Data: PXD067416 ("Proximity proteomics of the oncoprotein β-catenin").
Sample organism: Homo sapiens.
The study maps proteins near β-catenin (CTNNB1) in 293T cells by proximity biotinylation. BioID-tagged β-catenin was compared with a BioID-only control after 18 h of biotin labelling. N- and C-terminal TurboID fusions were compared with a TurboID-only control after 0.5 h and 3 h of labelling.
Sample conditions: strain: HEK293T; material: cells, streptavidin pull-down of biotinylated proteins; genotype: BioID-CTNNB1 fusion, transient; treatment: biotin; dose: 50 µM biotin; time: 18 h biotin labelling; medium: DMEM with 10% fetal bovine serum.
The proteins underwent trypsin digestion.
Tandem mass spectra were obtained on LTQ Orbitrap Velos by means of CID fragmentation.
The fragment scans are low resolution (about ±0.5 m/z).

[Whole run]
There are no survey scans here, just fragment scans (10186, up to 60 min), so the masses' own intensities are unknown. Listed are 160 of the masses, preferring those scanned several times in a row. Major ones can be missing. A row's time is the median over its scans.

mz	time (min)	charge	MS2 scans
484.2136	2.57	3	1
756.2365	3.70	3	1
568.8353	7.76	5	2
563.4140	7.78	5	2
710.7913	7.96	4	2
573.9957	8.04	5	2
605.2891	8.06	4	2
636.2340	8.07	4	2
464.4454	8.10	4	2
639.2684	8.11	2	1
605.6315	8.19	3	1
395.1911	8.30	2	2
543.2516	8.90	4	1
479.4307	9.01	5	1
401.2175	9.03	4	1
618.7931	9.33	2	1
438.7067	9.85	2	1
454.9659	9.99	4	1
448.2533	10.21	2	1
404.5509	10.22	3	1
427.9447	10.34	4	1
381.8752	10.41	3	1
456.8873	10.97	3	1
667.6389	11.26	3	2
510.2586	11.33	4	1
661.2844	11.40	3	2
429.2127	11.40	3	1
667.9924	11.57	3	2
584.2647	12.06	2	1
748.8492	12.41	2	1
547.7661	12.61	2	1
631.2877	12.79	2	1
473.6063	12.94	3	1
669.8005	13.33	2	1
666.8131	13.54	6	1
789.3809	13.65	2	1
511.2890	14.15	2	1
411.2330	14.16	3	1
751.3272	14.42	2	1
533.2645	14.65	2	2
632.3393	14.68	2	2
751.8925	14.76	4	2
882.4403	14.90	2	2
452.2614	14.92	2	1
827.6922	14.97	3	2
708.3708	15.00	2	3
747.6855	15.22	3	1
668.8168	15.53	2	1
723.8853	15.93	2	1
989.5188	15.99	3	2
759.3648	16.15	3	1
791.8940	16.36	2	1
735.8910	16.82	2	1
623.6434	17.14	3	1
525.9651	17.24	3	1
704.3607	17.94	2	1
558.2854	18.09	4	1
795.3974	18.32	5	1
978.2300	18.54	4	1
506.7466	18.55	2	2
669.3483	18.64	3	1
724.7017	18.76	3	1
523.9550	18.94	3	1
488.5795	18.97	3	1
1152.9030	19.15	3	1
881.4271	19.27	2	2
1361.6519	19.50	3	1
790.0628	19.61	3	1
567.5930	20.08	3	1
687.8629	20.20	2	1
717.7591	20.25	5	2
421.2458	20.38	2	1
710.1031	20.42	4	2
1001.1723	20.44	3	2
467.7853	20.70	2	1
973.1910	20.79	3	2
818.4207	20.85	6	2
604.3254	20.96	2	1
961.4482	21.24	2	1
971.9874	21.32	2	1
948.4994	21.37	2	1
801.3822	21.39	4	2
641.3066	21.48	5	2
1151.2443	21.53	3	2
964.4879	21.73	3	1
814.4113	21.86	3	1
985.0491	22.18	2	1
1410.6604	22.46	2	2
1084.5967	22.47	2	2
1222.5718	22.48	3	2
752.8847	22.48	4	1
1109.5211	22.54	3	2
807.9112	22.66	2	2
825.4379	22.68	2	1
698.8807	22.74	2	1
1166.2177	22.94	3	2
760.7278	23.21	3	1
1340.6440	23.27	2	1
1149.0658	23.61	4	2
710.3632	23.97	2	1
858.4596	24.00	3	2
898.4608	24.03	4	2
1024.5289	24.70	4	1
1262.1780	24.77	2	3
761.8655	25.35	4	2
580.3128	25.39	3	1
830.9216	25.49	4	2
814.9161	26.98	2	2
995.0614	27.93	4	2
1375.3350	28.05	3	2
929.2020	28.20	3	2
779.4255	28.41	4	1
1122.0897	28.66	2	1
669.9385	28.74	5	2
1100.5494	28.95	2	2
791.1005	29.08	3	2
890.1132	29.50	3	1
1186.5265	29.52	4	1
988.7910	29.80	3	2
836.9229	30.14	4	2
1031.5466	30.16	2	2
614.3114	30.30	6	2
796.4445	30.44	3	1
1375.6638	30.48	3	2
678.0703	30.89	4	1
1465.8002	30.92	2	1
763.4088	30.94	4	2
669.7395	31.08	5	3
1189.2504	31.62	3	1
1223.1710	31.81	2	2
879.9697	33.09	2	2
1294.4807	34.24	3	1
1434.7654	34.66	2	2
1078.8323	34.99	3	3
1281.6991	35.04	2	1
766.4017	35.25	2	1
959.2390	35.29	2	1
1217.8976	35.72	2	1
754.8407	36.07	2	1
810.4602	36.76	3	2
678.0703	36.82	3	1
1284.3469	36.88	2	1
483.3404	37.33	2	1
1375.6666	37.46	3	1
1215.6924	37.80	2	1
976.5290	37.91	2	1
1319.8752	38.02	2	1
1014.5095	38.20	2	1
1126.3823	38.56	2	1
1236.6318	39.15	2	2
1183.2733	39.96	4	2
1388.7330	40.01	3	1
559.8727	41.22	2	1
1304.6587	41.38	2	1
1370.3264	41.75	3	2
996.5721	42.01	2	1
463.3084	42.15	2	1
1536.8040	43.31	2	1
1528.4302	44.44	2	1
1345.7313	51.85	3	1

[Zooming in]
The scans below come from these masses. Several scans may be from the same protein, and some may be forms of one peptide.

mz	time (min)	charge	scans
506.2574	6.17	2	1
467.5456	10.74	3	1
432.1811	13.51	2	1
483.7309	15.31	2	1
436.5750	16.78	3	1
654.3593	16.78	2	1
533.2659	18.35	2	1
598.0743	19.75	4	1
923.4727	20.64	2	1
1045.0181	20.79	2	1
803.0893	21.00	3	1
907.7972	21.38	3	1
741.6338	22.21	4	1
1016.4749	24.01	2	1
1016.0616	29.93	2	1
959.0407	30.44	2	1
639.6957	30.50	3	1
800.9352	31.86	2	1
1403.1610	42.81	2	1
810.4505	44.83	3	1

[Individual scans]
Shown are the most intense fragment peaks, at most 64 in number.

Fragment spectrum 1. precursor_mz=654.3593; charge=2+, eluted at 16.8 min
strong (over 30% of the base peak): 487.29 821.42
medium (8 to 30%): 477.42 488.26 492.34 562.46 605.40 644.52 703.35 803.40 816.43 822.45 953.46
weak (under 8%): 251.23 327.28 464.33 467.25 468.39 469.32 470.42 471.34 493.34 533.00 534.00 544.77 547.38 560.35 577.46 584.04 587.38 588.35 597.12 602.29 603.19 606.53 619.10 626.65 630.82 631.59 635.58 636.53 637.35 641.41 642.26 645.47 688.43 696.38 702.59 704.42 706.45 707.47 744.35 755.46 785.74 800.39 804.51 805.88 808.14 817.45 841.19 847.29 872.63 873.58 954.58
Call: ALGLHLTDPSQR [99%]
From: Catenin beta-1 (CTNNB1, P35222)
Marked peaks:
a5	464.33
y8 2+	477.42
y4	487.29
y4 13C	488.26
b5	492.34
b5 13C	493.34
y10 2+	562.46
a6	577.46
y5	602.29
y5 13C	603.19
b6	605.40
b6 13C	606.53
y11 2+	619.10
y6	703.35
y6 13C	704.42
b7	706.45
b7 13C	707.47
b8-H2O	803.40
b8-H2O 13C	804.51
y7	816.43
y7 13C	817.45
b8	821.42
b8 13C	822.45
y8	953.46
y8 13C	954.58

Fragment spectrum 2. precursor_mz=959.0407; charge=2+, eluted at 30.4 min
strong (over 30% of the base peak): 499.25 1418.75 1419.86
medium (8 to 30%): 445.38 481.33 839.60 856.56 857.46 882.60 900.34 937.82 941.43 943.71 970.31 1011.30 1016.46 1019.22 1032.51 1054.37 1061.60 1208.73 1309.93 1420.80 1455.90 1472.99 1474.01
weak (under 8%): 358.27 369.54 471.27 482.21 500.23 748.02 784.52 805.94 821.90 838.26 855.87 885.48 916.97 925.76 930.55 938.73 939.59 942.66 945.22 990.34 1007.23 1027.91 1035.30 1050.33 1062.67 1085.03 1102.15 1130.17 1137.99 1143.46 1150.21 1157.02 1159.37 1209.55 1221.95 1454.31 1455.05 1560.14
Call: GLNTIPLFVQLLYSPIE [90%]
From: Catenin beta-1 (CTNNB1, P35222)
Marked peaks:
y4	445.38
a5	471.27
b5-H2O	481.33
b5	499.25
b5 13C	500.23
b8-NH3	839.60
b8	856.56
y9	1061.60
y9 13C	1062.67
y10	1208.73
y10 13C	1209.55
b12	1309.93
y12	1418.75
y12 13C	1419.86
b13-H2O	1455.05
b13-NH3	1455.90
b13	1472.99

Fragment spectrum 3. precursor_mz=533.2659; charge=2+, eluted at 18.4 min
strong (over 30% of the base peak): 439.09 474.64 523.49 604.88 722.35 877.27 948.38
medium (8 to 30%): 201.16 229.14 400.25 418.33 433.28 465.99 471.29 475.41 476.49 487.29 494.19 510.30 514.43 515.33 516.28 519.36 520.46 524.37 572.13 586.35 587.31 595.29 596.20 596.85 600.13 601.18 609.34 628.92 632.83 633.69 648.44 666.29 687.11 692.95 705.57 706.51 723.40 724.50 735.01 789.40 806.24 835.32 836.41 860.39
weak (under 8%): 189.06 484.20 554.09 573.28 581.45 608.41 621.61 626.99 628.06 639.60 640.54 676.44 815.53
Call: NEGVATYAAAV [99%]
From: Catenin beta-1 (CTNNB1, P35222)
Marked peaks:
y2	189.06
b4	400.25
b5	471.29
y5	494.19
b6-H2O	554.09
b6	572.13
b6 13C	573.28
y6	595.29
y7	666.29
b8	806.24
b9-NH3	860.39
b9	877.27
b10	948.38

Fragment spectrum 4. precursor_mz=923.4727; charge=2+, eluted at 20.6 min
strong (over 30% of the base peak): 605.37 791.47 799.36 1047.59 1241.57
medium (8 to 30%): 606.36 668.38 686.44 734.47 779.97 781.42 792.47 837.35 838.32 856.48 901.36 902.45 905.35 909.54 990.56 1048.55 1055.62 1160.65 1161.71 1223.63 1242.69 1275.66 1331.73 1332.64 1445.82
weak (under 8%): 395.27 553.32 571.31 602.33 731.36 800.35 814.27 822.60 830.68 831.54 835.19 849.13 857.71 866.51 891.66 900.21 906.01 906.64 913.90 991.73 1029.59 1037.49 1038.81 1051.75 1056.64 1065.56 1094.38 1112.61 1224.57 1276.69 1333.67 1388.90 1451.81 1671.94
Call: TADLGLDIGAQGEPLGYR [99%]
From: Catenin beta-1 (CTNNB1, P35222)
Marked peaks:
y3	395.27
b6-H2O	553.32
b6	571.31
y5	605.37
y5 13C	606.36
b7-H2O	668.38
b7	686.44
y6	734.47
y15 2+	779.97
b8-H2O	781.42
y7	791.47
y7 13C	792.47
b8	799.36
b8 13C	800.35
y16 2+	837.35
b9	856.48
y8-NH3	902.45
b10-H2O	909.54
y9	990.56
y9 13C	991.73
y10-H2O	1029.59
b11-H2O	1037.49
y10	1047.59
y10 13C	1048.55
b11	1055.62
b11 13C	1056.64
b12	1112.61
y11	1160.65
y11 13C	1161.71
b13-H2O	1223.63
b13	1241.57
b13 13C	1242.69
y12	1275.66
y12 13C	1276.69
y13	1388.90
y14	1445.82
b15	1451.81
b17	1671.94

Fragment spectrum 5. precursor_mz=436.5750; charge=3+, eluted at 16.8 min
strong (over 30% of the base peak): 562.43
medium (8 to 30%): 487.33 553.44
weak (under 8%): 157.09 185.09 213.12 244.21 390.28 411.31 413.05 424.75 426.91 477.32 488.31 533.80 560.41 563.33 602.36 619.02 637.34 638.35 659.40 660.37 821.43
The same neutral mass as scan 1, at another charge and at about the same time. Shared peaks include that scan's b8, y4, y5, y10 2+ and y11 2+.
Call: ALGLHLTDPSQR [99%]
From: Catenin beta-1 (CTNNB1, P35222)
Marked peaks:
b2	185.09
y4 2+	244.21
y3	390.28
b8 2+	411.31
y4	487.33
y4 13C	488.31
y10-H2O 2+	553.44
y10 2+	562.43
y5	602.36
y11 2+	619.02
b8	821.43

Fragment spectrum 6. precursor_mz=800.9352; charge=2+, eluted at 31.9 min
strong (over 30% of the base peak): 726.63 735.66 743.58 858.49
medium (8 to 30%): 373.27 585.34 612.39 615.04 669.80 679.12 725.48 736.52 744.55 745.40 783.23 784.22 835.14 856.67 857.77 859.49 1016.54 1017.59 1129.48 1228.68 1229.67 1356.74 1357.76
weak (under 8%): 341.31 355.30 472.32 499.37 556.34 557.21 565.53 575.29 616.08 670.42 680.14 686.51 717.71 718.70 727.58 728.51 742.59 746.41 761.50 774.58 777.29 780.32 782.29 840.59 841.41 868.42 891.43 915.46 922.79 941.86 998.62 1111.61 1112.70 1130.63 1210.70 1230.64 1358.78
Call: QEGMEGLLGTLVQLL [99%]
From: Catenin beta-1 (CTNNB1, P35222)
Marked peaks:
y3-H2O	355.30
y3	373.27
y4	472.32
b5-H2O	557.21
b5	575.29
y5	585.34
y6	686.51
y7-H2O	725.48
y7	743.58
y7 13C	744.55
b7	745.40
b7 13C	746.41
b8-H2O	840.59
b8-NH3	841.41
y8	856.67
b8	858.49
b8 13C	859.49
b9	915.46
b10-H2O	998.62
b10	1016.54
b10 13C	1017.59
b11-H2O	1111.61
b11	1129.48
b11 13C	1130.63
b12-H2O	1210.70
b12	1228.68
b12 13C	1229.67
b13	1356.74
b13 13C	1357.76

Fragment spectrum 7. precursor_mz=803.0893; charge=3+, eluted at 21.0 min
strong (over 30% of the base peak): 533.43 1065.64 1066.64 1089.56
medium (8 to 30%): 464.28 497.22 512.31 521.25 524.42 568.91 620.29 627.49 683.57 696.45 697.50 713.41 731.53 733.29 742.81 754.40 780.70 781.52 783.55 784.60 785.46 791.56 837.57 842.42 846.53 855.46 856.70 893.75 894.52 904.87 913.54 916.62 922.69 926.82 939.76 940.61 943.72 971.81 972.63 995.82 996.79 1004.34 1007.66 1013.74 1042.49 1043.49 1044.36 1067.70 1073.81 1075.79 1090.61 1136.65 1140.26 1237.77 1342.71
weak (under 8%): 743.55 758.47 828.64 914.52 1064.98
Call: KEAAEAIEAEGATAPLTELLHSR [99%]
From: Catenin beta-1 (CTNNB1, P35222)
Marked peaks:
y4	512.31
y9 2+	533.43
y13 2+	683.57
b7-NH3	696.45
b7	713.41
y6	754.40
y15 2+	783.55
b8	842.42
y7	855.46
y17 2+	904.87
b9	913.54
b9 13C	914.52
b10	1042.49
b10 13C	1043.49
y9	1065.64
y9 13C	1066.64
b21 2+	1073.81
y21 2+	1075.79
y10	1136.65
y22 2+	1140.26
y11	1237.77
b14	1342.71

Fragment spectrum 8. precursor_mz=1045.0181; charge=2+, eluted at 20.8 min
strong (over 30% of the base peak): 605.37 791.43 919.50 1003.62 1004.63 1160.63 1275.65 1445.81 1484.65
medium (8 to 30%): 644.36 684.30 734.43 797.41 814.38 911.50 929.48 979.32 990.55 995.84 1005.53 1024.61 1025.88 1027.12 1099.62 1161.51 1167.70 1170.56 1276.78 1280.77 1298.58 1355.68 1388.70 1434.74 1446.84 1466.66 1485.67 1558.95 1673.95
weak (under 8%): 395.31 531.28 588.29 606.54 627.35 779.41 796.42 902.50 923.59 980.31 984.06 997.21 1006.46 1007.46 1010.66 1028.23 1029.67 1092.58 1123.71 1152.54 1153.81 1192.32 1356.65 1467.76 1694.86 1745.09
Against scan 4, the neutral mass is about 243.09 Da heavier. Shared peaks include that scan's y5, y6, y7, y9, y11, y12, y13 and y14. Shifted by that mass: scan 4's b6 to 814.38 (b8 here), b7 to 929.48 (b9 here), b9 to 1099.62 (b11 here), b11 to 1298.58 (b13 here), b12 to 1355.68 (b14 here).
Call: NETADLGLDIGAQGEPLGYR [99%]
From: Catenin beta-1 (CTNNB1, P35222)
Marked peaks:
y3	395.31
b5	531.28
y5-NH3	588.29
y5	605.37
y5 13C	606.54
b6-NH3	627.35
b6	644.36
b7-NH3	684.30
y6	734.43
y7	791.43
b8-H2O	796.42
b8-NH3	797.41
b8	814.38
y8-NH3	902.50
b9-H2O	911.50
y8	919.50
y18 2+	923.59
b9	929.48
y9	990.55
b10-H2O	1024.61
y10-H2O	1029.67
b11	1099.62
b12-H2O	1152.54
y11	1160.63
y11 13C	1161.51
b12	1170.56
y12	1275.65
y12 13C	1276.78
b13-H2O	1280.77
b13	1298.58
b14	1355.68
b14 13C	1356.65
y13	1388.70
y14	1445.81
y14 13C	1446.84
b15-H2O	1466.66
b15	1484.65
b15 13C	1485.67
y15	1558.95
y16	1673.95
b17	1694.86

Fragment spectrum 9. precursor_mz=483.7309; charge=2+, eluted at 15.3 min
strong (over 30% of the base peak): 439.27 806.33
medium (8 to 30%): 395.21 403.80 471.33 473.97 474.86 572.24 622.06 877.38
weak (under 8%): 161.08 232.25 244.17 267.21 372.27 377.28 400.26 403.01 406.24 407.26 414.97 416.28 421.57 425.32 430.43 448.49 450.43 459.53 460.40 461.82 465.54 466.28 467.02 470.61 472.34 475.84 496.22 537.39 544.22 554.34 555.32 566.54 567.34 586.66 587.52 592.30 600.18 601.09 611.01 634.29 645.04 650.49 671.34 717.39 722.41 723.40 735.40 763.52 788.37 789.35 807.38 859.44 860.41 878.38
Against scan 3, the neutral mass is about 99.07 Da lighter. Recurring here: that scan's b4, b5, b6, b8 and b9. Moved by the same mass: that scan's y5 to 395.21 (y4 here), y6 to 496.22 (y5 here), y7 to 567.34 (y6 here).
Call: NEGVATYAAA [99%]
From: Catenin beta-1 (CTNNB1, P35222)
Marked peaks:
y2	161.08
b2	244.17
y4-H2O	377.28
y4	395.21
b4	400.26
b5	471.33
b5 13C	472.34
y5	496.22
b6-H2O	554.34
y6	567.34
b6	572.24
b7-H2O	717.39
b7	735.40
b8-H2O	788.37
b8-NH3	789.35
b8	806.33
b8 13C	807.38
b9-NH3	860.41
b9	877.38
b9 13C	878.38

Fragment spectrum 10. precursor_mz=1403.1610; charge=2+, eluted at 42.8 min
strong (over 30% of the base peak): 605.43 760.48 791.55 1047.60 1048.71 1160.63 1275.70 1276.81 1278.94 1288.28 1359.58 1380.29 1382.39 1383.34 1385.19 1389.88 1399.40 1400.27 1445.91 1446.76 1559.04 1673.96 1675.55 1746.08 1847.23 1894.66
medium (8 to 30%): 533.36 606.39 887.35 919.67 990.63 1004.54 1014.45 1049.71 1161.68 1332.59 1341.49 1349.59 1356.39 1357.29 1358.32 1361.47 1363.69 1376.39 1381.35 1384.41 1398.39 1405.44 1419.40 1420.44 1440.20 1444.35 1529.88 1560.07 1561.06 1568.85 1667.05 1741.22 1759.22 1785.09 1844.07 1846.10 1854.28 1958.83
Call: TEPMAWN[+0.9840]ETADLGLDIGAQGEPLGYR [25%]; TEPMAWNETADLGLDIGAQGEPLGYR picked at isotope +1 [5%]; TEPMAWNETADLGLDIGAQ[+0.9840]GEPLGYR [5%]
From: Catenin beta-1 (CTNNB1, P35222), if the peptide is right
Marked peaks (best match):
y5	605.43
y5 13C	606.39
y7	791.55
y8	919.67
y9	990.63
y10	1047.60
y10 13C	1048.71
y11	1160.63
y11 13C	1161.68
y12	1275.70
y12 13C	1276.81
y24 2+	1288.28
a12	1332.59
y14	1445.91
y14 13C	1446.76
y15	1559.04
y15 13C	1560.07
y16	1673.96
y18	1846.10

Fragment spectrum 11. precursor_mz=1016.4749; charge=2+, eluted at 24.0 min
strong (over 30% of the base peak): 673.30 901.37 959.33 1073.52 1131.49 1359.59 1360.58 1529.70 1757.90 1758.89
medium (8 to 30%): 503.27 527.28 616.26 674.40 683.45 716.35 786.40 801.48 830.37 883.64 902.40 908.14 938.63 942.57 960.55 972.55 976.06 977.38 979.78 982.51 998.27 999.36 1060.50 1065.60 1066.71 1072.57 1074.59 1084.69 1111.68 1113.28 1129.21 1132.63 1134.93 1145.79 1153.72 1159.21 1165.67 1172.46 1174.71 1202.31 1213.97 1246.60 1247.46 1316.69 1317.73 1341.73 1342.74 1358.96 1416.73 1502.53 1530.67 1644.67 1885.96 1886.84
Call: TEPMAWNETADLGLDIGAQ [99%]
From: Catenin beta-1 (CTNNB1, P35222)
Marked peaks:
y5	503.27
y6	616.26
y7	673.30
y7 13C	674.40
b6	716.35
y8	786.40
b7	830.37
y9	901.37
y9 13C	902.40
b8-NH3	942.57
b8	959.33
y10	972.55
b9	1060.50
y11	1073.52
y11 13C	1074.59
b10	1131.49
b10 13C	1132.63
b11	1246.60
b11 13C	1247.46
y13	1316.69
y13 13C	1317.73
b12-H2O	1341.73
b12-H2O 13C	1342.74
b12	1359.59
b12 13C	1360.58
b13	1416.73
y14	1502.53
b14	1529.70
b14 13C	1530.67
b15	1644.67
b16	1757.90
b16 13C	1758.89
b18	1885.96
b18 13C	1886.84

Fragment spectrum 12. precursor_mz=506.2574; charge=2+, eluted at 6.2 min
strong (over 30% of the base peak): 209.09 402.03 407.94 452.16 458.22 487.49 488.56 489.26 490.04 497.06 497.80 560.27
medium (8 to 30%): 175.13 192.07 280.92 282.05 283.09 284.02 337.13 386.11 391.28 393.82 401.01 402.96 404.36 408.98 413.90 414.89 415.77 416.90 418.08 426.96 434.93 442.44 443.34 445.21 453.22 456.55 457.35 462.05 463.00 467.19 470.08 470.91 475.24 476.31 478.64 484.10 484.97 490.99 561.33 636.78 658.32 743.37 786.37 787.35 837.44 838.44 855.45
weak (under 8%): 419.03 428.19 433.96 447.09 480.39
Call: AHQDTQRR [95%]
From: Catenin beta-1 (CTNNB1, P35222)
Marked peaks:
y1	175.13
b2	209.09
b3	337.13
b4	452.16
b4 13C	453.22
y7 2+	470.91
precursor-H2O 2+	497.06
y4	560.27
y4 13C	561.33
y5-NH3	658.32
y6-NH3	786.37
y6-NH3 13C	787.35
b7	837.44
b7 13C	838.44

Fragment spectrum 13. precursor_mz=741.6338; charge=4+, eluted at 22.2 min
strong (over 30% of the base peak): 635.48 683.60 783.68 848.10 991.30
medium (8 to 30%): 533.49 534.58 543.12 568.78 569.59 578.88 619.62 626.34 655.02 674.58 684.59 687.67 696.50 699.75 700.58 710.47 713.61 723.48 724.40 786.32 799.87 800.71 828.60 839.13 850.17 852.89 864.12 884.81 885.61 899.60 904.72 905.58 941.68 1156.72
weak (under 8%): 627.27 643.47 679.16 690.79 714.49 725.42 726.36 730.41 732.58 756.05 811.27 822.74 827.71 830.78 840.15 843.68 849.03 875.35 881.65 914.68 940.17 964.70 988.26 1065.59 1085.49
Compared with scan 7, the neutral mass is about 556.26 Da heavier. Recurring here: scan 7's y9, y9 2+, y13 2+, y15 2+ and y17 2+.
Call: ELAQDKEAAEAIEAEGATAPLTELLHSR [90%]
From: Catenin beta-1 (CTNNB1, P35222)
Marked peaks:
y9 2+	533.49
y10 2+	568.78
b11 2+	578.88
y11 2+	619.62
b12 2+	635.48
y12 2+	655.02
y13 2+	683.60
b13 2+	699.75
y15 2+	783.68
b15 2+	799.87
b16 2+	828.60
y16 2+	848.10
b17 2+	864.12
y17 2+	904.72
b18 2+	914.68
y18 2+	940.17
y9	1065.59
b10	1085.49
b11	1156.72

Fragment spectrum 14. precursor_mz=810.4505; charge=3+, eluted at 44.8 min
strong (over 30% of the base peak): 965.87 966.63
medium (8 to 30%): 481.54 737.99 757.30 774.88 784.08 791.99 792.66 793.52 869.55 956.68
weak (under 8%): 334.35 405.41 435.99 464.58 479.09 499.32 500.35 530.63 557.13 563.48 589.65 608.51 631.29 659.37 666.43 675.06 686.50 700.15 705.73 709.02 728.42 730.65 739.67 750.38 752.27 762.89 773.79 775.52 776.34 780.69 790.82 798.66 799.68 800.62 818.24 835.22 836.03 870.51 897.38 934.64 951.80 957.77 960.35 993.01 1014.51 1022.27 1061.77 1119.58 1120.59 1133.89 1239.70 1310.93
Call: GLNTIPLFVQ[+0.9840]LLYSPIENIQR [55%]
From: Catenin beta-1 (CTNNB1, P35222), if the peptide is right
Marked peaks:
b5	499.32
y5	659.37
y7	869.55
y7 13C	870.51
y8	956.68
y8 13C	957.77
y16 2+	965.87
y9	1119.58
y9 13C	1120.59
b12	1310.93

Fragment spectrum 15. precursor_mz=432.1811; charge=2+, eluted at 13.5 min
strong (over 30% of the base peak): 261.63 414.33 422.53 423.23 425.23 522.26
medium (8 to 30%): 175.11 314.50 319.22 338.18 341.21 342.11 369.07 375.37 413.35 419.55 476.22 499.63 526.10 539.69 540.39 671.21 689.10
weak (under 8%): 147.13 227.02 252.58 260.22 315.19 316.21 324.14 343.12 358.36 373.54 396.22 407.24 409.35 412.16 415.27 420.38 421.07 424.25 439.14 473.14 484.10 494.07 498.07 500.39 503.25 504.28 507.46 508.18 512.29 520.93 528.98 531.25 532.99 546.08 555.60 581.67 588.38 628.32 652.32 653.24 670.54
Call: [-17.0265]-QDDPSYR [95%]
From: Catenin beta-1 (CTNNB1, P35222)
Marked peaks:
y1	175.11
b2	227.02
y4 2+	261.63
y5 2+	319.22
b3-H2O	324.14
y2	338.18
b3	342.11
y3-H2O	407.24
b4-H2O	421.07
precursor-H2O 2+	423.23
y3	425.23
b4	439.14
y4-H2O	504.28
b5-H2O	508.18
y4	522.26
b5	526.10
b6-H2O	671.21
b6	689.10

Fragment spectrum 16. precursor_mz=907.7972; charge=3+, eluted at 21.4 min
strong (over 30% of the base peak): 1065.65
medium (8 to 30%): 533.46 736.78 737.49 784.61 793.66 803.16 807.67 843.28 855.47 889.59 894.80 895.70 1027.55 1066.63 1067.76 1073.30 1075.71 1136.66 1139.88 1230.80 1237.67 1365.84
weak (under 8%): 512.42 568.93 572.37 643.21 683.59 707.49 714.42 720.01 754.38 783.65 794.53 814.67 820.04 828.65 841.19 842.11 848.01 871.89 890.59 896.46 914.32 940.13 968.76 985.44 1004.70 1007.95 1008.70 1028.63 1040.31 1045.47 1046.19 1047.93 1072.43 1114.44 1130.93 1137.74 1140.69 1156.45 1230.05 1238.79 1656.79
Against scan 13, this peptide measures about 242.14 Da lighter. Shared peaks include scan 13's y9, y9 2+, y10 2+, y13 2+, y15 2+, y16 2+ and y18 2+. Moved by the same mass, divided by the ion's charge: scan 13's b10 to 843.28 (b8 here), b11 to 914.32 (b9 here), b16 2+ to 707.49 (b14 2+ here), b18 2+ to 793.66 (b16 2+ here).
Call: AQDKEAAEAIEAEGATAPLTELLHSR [99%]
From: Catenin beta-1 (CTNNB1, P35222)
Marked peaks:
y4	512.42
y9 2+	533.46
y10 2+	568.93
b5	572.37
b6	643.21
y13 2+	683.59
b14 2+	707.49
b7	714.42
y6-NH3	737.49
y6	754.38
y15 2+	783.65
b16-H2O 2+	784.61
b16 2+	793.66
y23 3+	803.16
b8	843.28
y16 2+	848.01
y7	855.47
b9	914.32
y18 2+	940.13
y19 2+	1004.70
b10	1027.55
b10 13C	1028.63
y9	1065.65
y9 13C	1066.63
y21 2+	1075.71
y10	1136.66
y10 13C	1137.74
y22 2+	1139.88
b11	1156.45
b24 2+	1230.80
y11	1237.67
y11 13C	1238.79
y13	1365.84
b17	1656.79

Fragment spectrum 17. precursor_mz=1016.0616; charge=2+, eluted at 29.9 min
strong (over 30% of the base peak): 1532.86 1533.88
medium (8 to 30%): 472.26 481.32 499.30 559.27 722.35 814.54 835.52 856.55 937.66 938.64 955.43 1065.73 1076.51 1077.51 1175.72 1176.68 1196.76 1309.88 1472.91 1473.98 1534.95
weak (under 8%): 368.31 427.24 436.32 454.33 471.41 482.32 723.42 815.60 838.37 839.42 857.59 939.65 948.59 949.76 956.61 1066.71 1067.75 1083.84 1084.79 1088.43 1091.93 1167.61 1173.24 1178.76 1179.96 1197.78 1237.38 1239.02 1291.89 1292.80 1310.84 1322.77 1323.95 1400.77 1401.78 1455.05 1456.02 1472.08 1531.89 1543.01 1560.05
Relative to scan 2, the neutral mass is about 114.04 Da heavier. Shared peaks include that scan's b5, b8, b12 and b13. Moved by the same mass: that scan's y4 to 559.27 (y5 here), y9 to 1175.72 (y10 here), y10 to 1322.77 (y11 here), y12 to 1532.86 (y13 here).
Call: GLNTIPLFVQLLYSPIEN [99%]
From: Catenin beta-1 (CTNNB1, P35222)
Marked peaks:
b4-H2O	368.31
y4-H2O	454.33
a5	471.41
y4	472.26
b5-H2O	481.32
b5	499.30
y5	559.27
y6	722.35
y6 13C	723.42
y7	835.52
b8	856.55
b8 13C	857.59
b9-H2O	937.66
y8	948.59
y8 13C	949.76
b9	955.43
b9 13C	956.61
b10-H2O	1065.73
y9	1076.51
y9 13C	1077.51
y10	1175.72
y10 13C	1176.68
b11-H2O	1178.76
b11	1196.76
b11 13C	1197.78
b12-H2O	1291.89
b12	1309.88
b12 13C	1310.84
y11	1322.77
y11 13C	1323.95
b13	1472.91
b13 13C	1473.98
a14	1531.89
y13	1532.86
y13 13C	1533.88
b14-NH3	1543.01
b14	1560.05

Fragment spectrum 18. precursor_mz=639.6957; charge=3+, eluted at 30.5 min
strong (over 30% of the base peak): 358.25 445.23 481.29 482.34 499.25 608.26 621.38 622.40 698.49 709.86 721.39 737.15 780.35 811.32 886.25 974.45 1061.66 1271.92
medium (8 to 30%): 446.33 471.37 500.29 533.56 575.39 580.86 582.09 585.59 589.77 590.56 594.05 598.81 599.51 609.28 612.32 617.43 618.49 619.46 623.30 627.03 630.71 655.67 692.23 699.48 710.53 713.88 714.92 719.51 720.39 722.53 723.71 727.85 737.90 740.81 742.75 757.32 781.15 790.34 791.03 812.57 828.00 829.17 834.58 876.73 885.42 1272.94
Same neutral mass as scan 2, in a different charge state and at about the same time. Shared peaks include scan 2's b5, y4 and y9.
Call: GLNTIPLFVQLLYSPIE [99%]
From: Catenin beta-1 (CTNNB1, P35222)
Marked peaks:
y3	358.25
y4	445.23
y4 13C	446.33
b5-H2O	481.29
b5-H2O 13C	482.34
b5	499.25
b5 13C	500.29
b10-H2O 2+	533.56
b11 2+	598.81
y5	608.26
y5 13C	609.28
b12 2+	655.67
y6	721.39
y6 13C	722.53
b13 2+	737.15
b14 2+	780.35
b15 2+	829.17
y7	834.58
b16-H2O 2+	876.73
y9	1061.66

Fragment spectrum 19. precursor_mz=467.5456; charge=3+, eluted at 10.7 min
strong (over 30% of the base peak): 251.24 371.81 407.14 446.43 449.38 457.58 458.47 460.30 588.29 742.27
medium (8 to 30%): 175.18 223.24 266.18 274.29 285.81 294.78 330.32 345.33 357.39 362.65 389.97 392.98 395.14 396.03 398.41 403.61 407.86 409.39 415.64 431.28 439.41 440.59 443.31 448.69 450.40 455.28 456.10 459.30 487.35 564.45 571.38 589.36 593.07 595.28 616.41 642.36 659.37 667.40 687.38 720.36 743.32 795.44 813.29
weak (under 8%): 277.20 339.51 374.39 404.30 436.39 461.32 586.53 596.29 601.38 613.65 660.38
Call: HQEAEM[+15.9949]AQN[+0.9840]AVR [95%]
From: Catenin beta-1 (CTNNB1, P35222)
Marked peaks:
y1	175.18
b2	266.18
y2	274.29
y5 2+	294.78
y6 2+	330.32
y3	345.33
b6-H2O 2+	362.65
b6 2+	371.81
b3	395.14
y7 2+	403.61
b7 2+	407.14
y4	460.30
y4 13C	461.32
b10 2+	564.45
y5	588.29
y5 13C	589.36
b5	595.28
b5 13C	596.29
b11 2+	613.65
y6-NH3	642.36
y6	659.37
y6 13C	660.38
b6	742.27
b6 13C	743.32
b7	813.29

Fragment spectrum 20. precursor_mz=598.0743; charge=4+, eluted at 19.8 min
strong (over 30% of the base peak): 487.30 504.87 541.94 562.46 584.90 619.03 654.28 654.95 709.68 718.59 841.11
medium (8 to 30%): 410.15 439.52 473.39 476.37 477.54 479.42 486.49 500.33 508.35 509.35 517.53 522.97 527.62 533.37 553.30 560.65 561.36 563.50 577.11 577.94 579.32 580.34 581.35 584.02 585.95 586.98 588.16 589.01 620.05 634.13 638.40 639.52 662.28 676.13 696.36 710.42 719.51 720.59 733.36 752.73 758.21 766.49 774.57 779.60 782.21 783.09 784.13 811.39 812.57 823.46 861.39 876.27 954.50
Relative to scan 1, the neutral mass is about 1081.56 Da heavier. Recurring here: that scan's y4, y10 2+ and y11 2+.
Call: KPAIVEAGGMQALGLHLTDPSQR [99%]
From: Catenin beta-1 (CTNNB1, P35222)
Marked peaks:
b4	410.15
y4	487.30
b11 2+	541.94
y10 2+	562.46
y17 3+	584.90
y11 2+	619.03
b13 2+	634.13
b6	638.40
b6 13C	639.52
y12 2+	654.28
y13 2+	718.59
b8	766.49
y14 2+	784.13
y15 2+	812.57
b9	823.46
y16 2+	841.11
b10	954.50

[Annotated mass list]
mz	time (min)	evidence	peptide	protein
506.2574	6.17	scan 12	AHQDTQRR	CTNNB1
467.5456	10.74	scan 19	HQEAEM[+15.9949]AQN[+0.9840]AVR	CTNNB1
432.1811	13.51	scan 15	[-17.0265]-QDDPSYR	CTNNB1
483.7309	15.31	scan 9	NEGVATYAAA	CTNNB1
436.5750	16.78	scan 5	ALGLHLTDPSQR	CTNNB1
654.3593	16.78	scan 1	ALGLHLTDPSQR	CTNNB1
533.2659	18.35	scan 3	NEGVATYAAAV	CTNNB1
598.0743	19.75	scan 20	KPAIVEAGGMQALGLHLTDPSQR	CTNNB1
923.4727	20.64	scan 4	TADLGLDIGAQGEPLGYR	CTNNB1
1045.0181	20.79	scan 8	NETADLGLDIGAQGEPLGYR	CTNNB1
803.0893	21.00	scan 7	KEAAEAIEAEGATAPLTELLHSR	CTNNB1
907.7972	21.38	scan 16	AQDKEAAEAIEAEGATAPLTELLHSR	CTNNB1
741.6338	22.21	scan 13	ELAQDKEAAEAIEAEGATAPLTELLHSR	CTNNB1
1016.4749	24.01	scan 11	TEPMAWNETADLGLDIGAQ	CTNNB1
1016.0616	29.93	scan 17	GLNTIPLFVQLLYSPIEN	CTNNB1
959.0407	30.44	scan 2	GLNTIPLFVQLLYSPIE	CTNNB1
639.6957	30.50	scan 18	GLNTIPLFVQLLYSPIE	CTNNB1
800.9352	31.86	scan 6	QEGMEGLLGTLVQLL	CTNNB1
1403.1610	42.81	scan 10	TEPMAWN[+0.9840]ETADLGLDIGAQGEPLGYR (only a guess)	CTNNB1, if the peptide is right
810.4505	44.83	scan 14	GLNTIPLFVQ[+0.9840]LLYSPIENIQR (uncertain)	CTNNB1, if the peptide is right

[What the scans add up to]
- Scans 1, 2, 3, 4, 5, 6, 7, 8, 9, 11, 12, 13, 15, 16, 17, 18, 19 and 20: 16 peptides of Catenin beta-1 (CTNNB1, P35222). These scans cover residues 354-376, 395-409, 475-486, 543-550, 592-609, 620-658 and 685-717 of its 781 residues. Scans 10 and 14 may belong here too.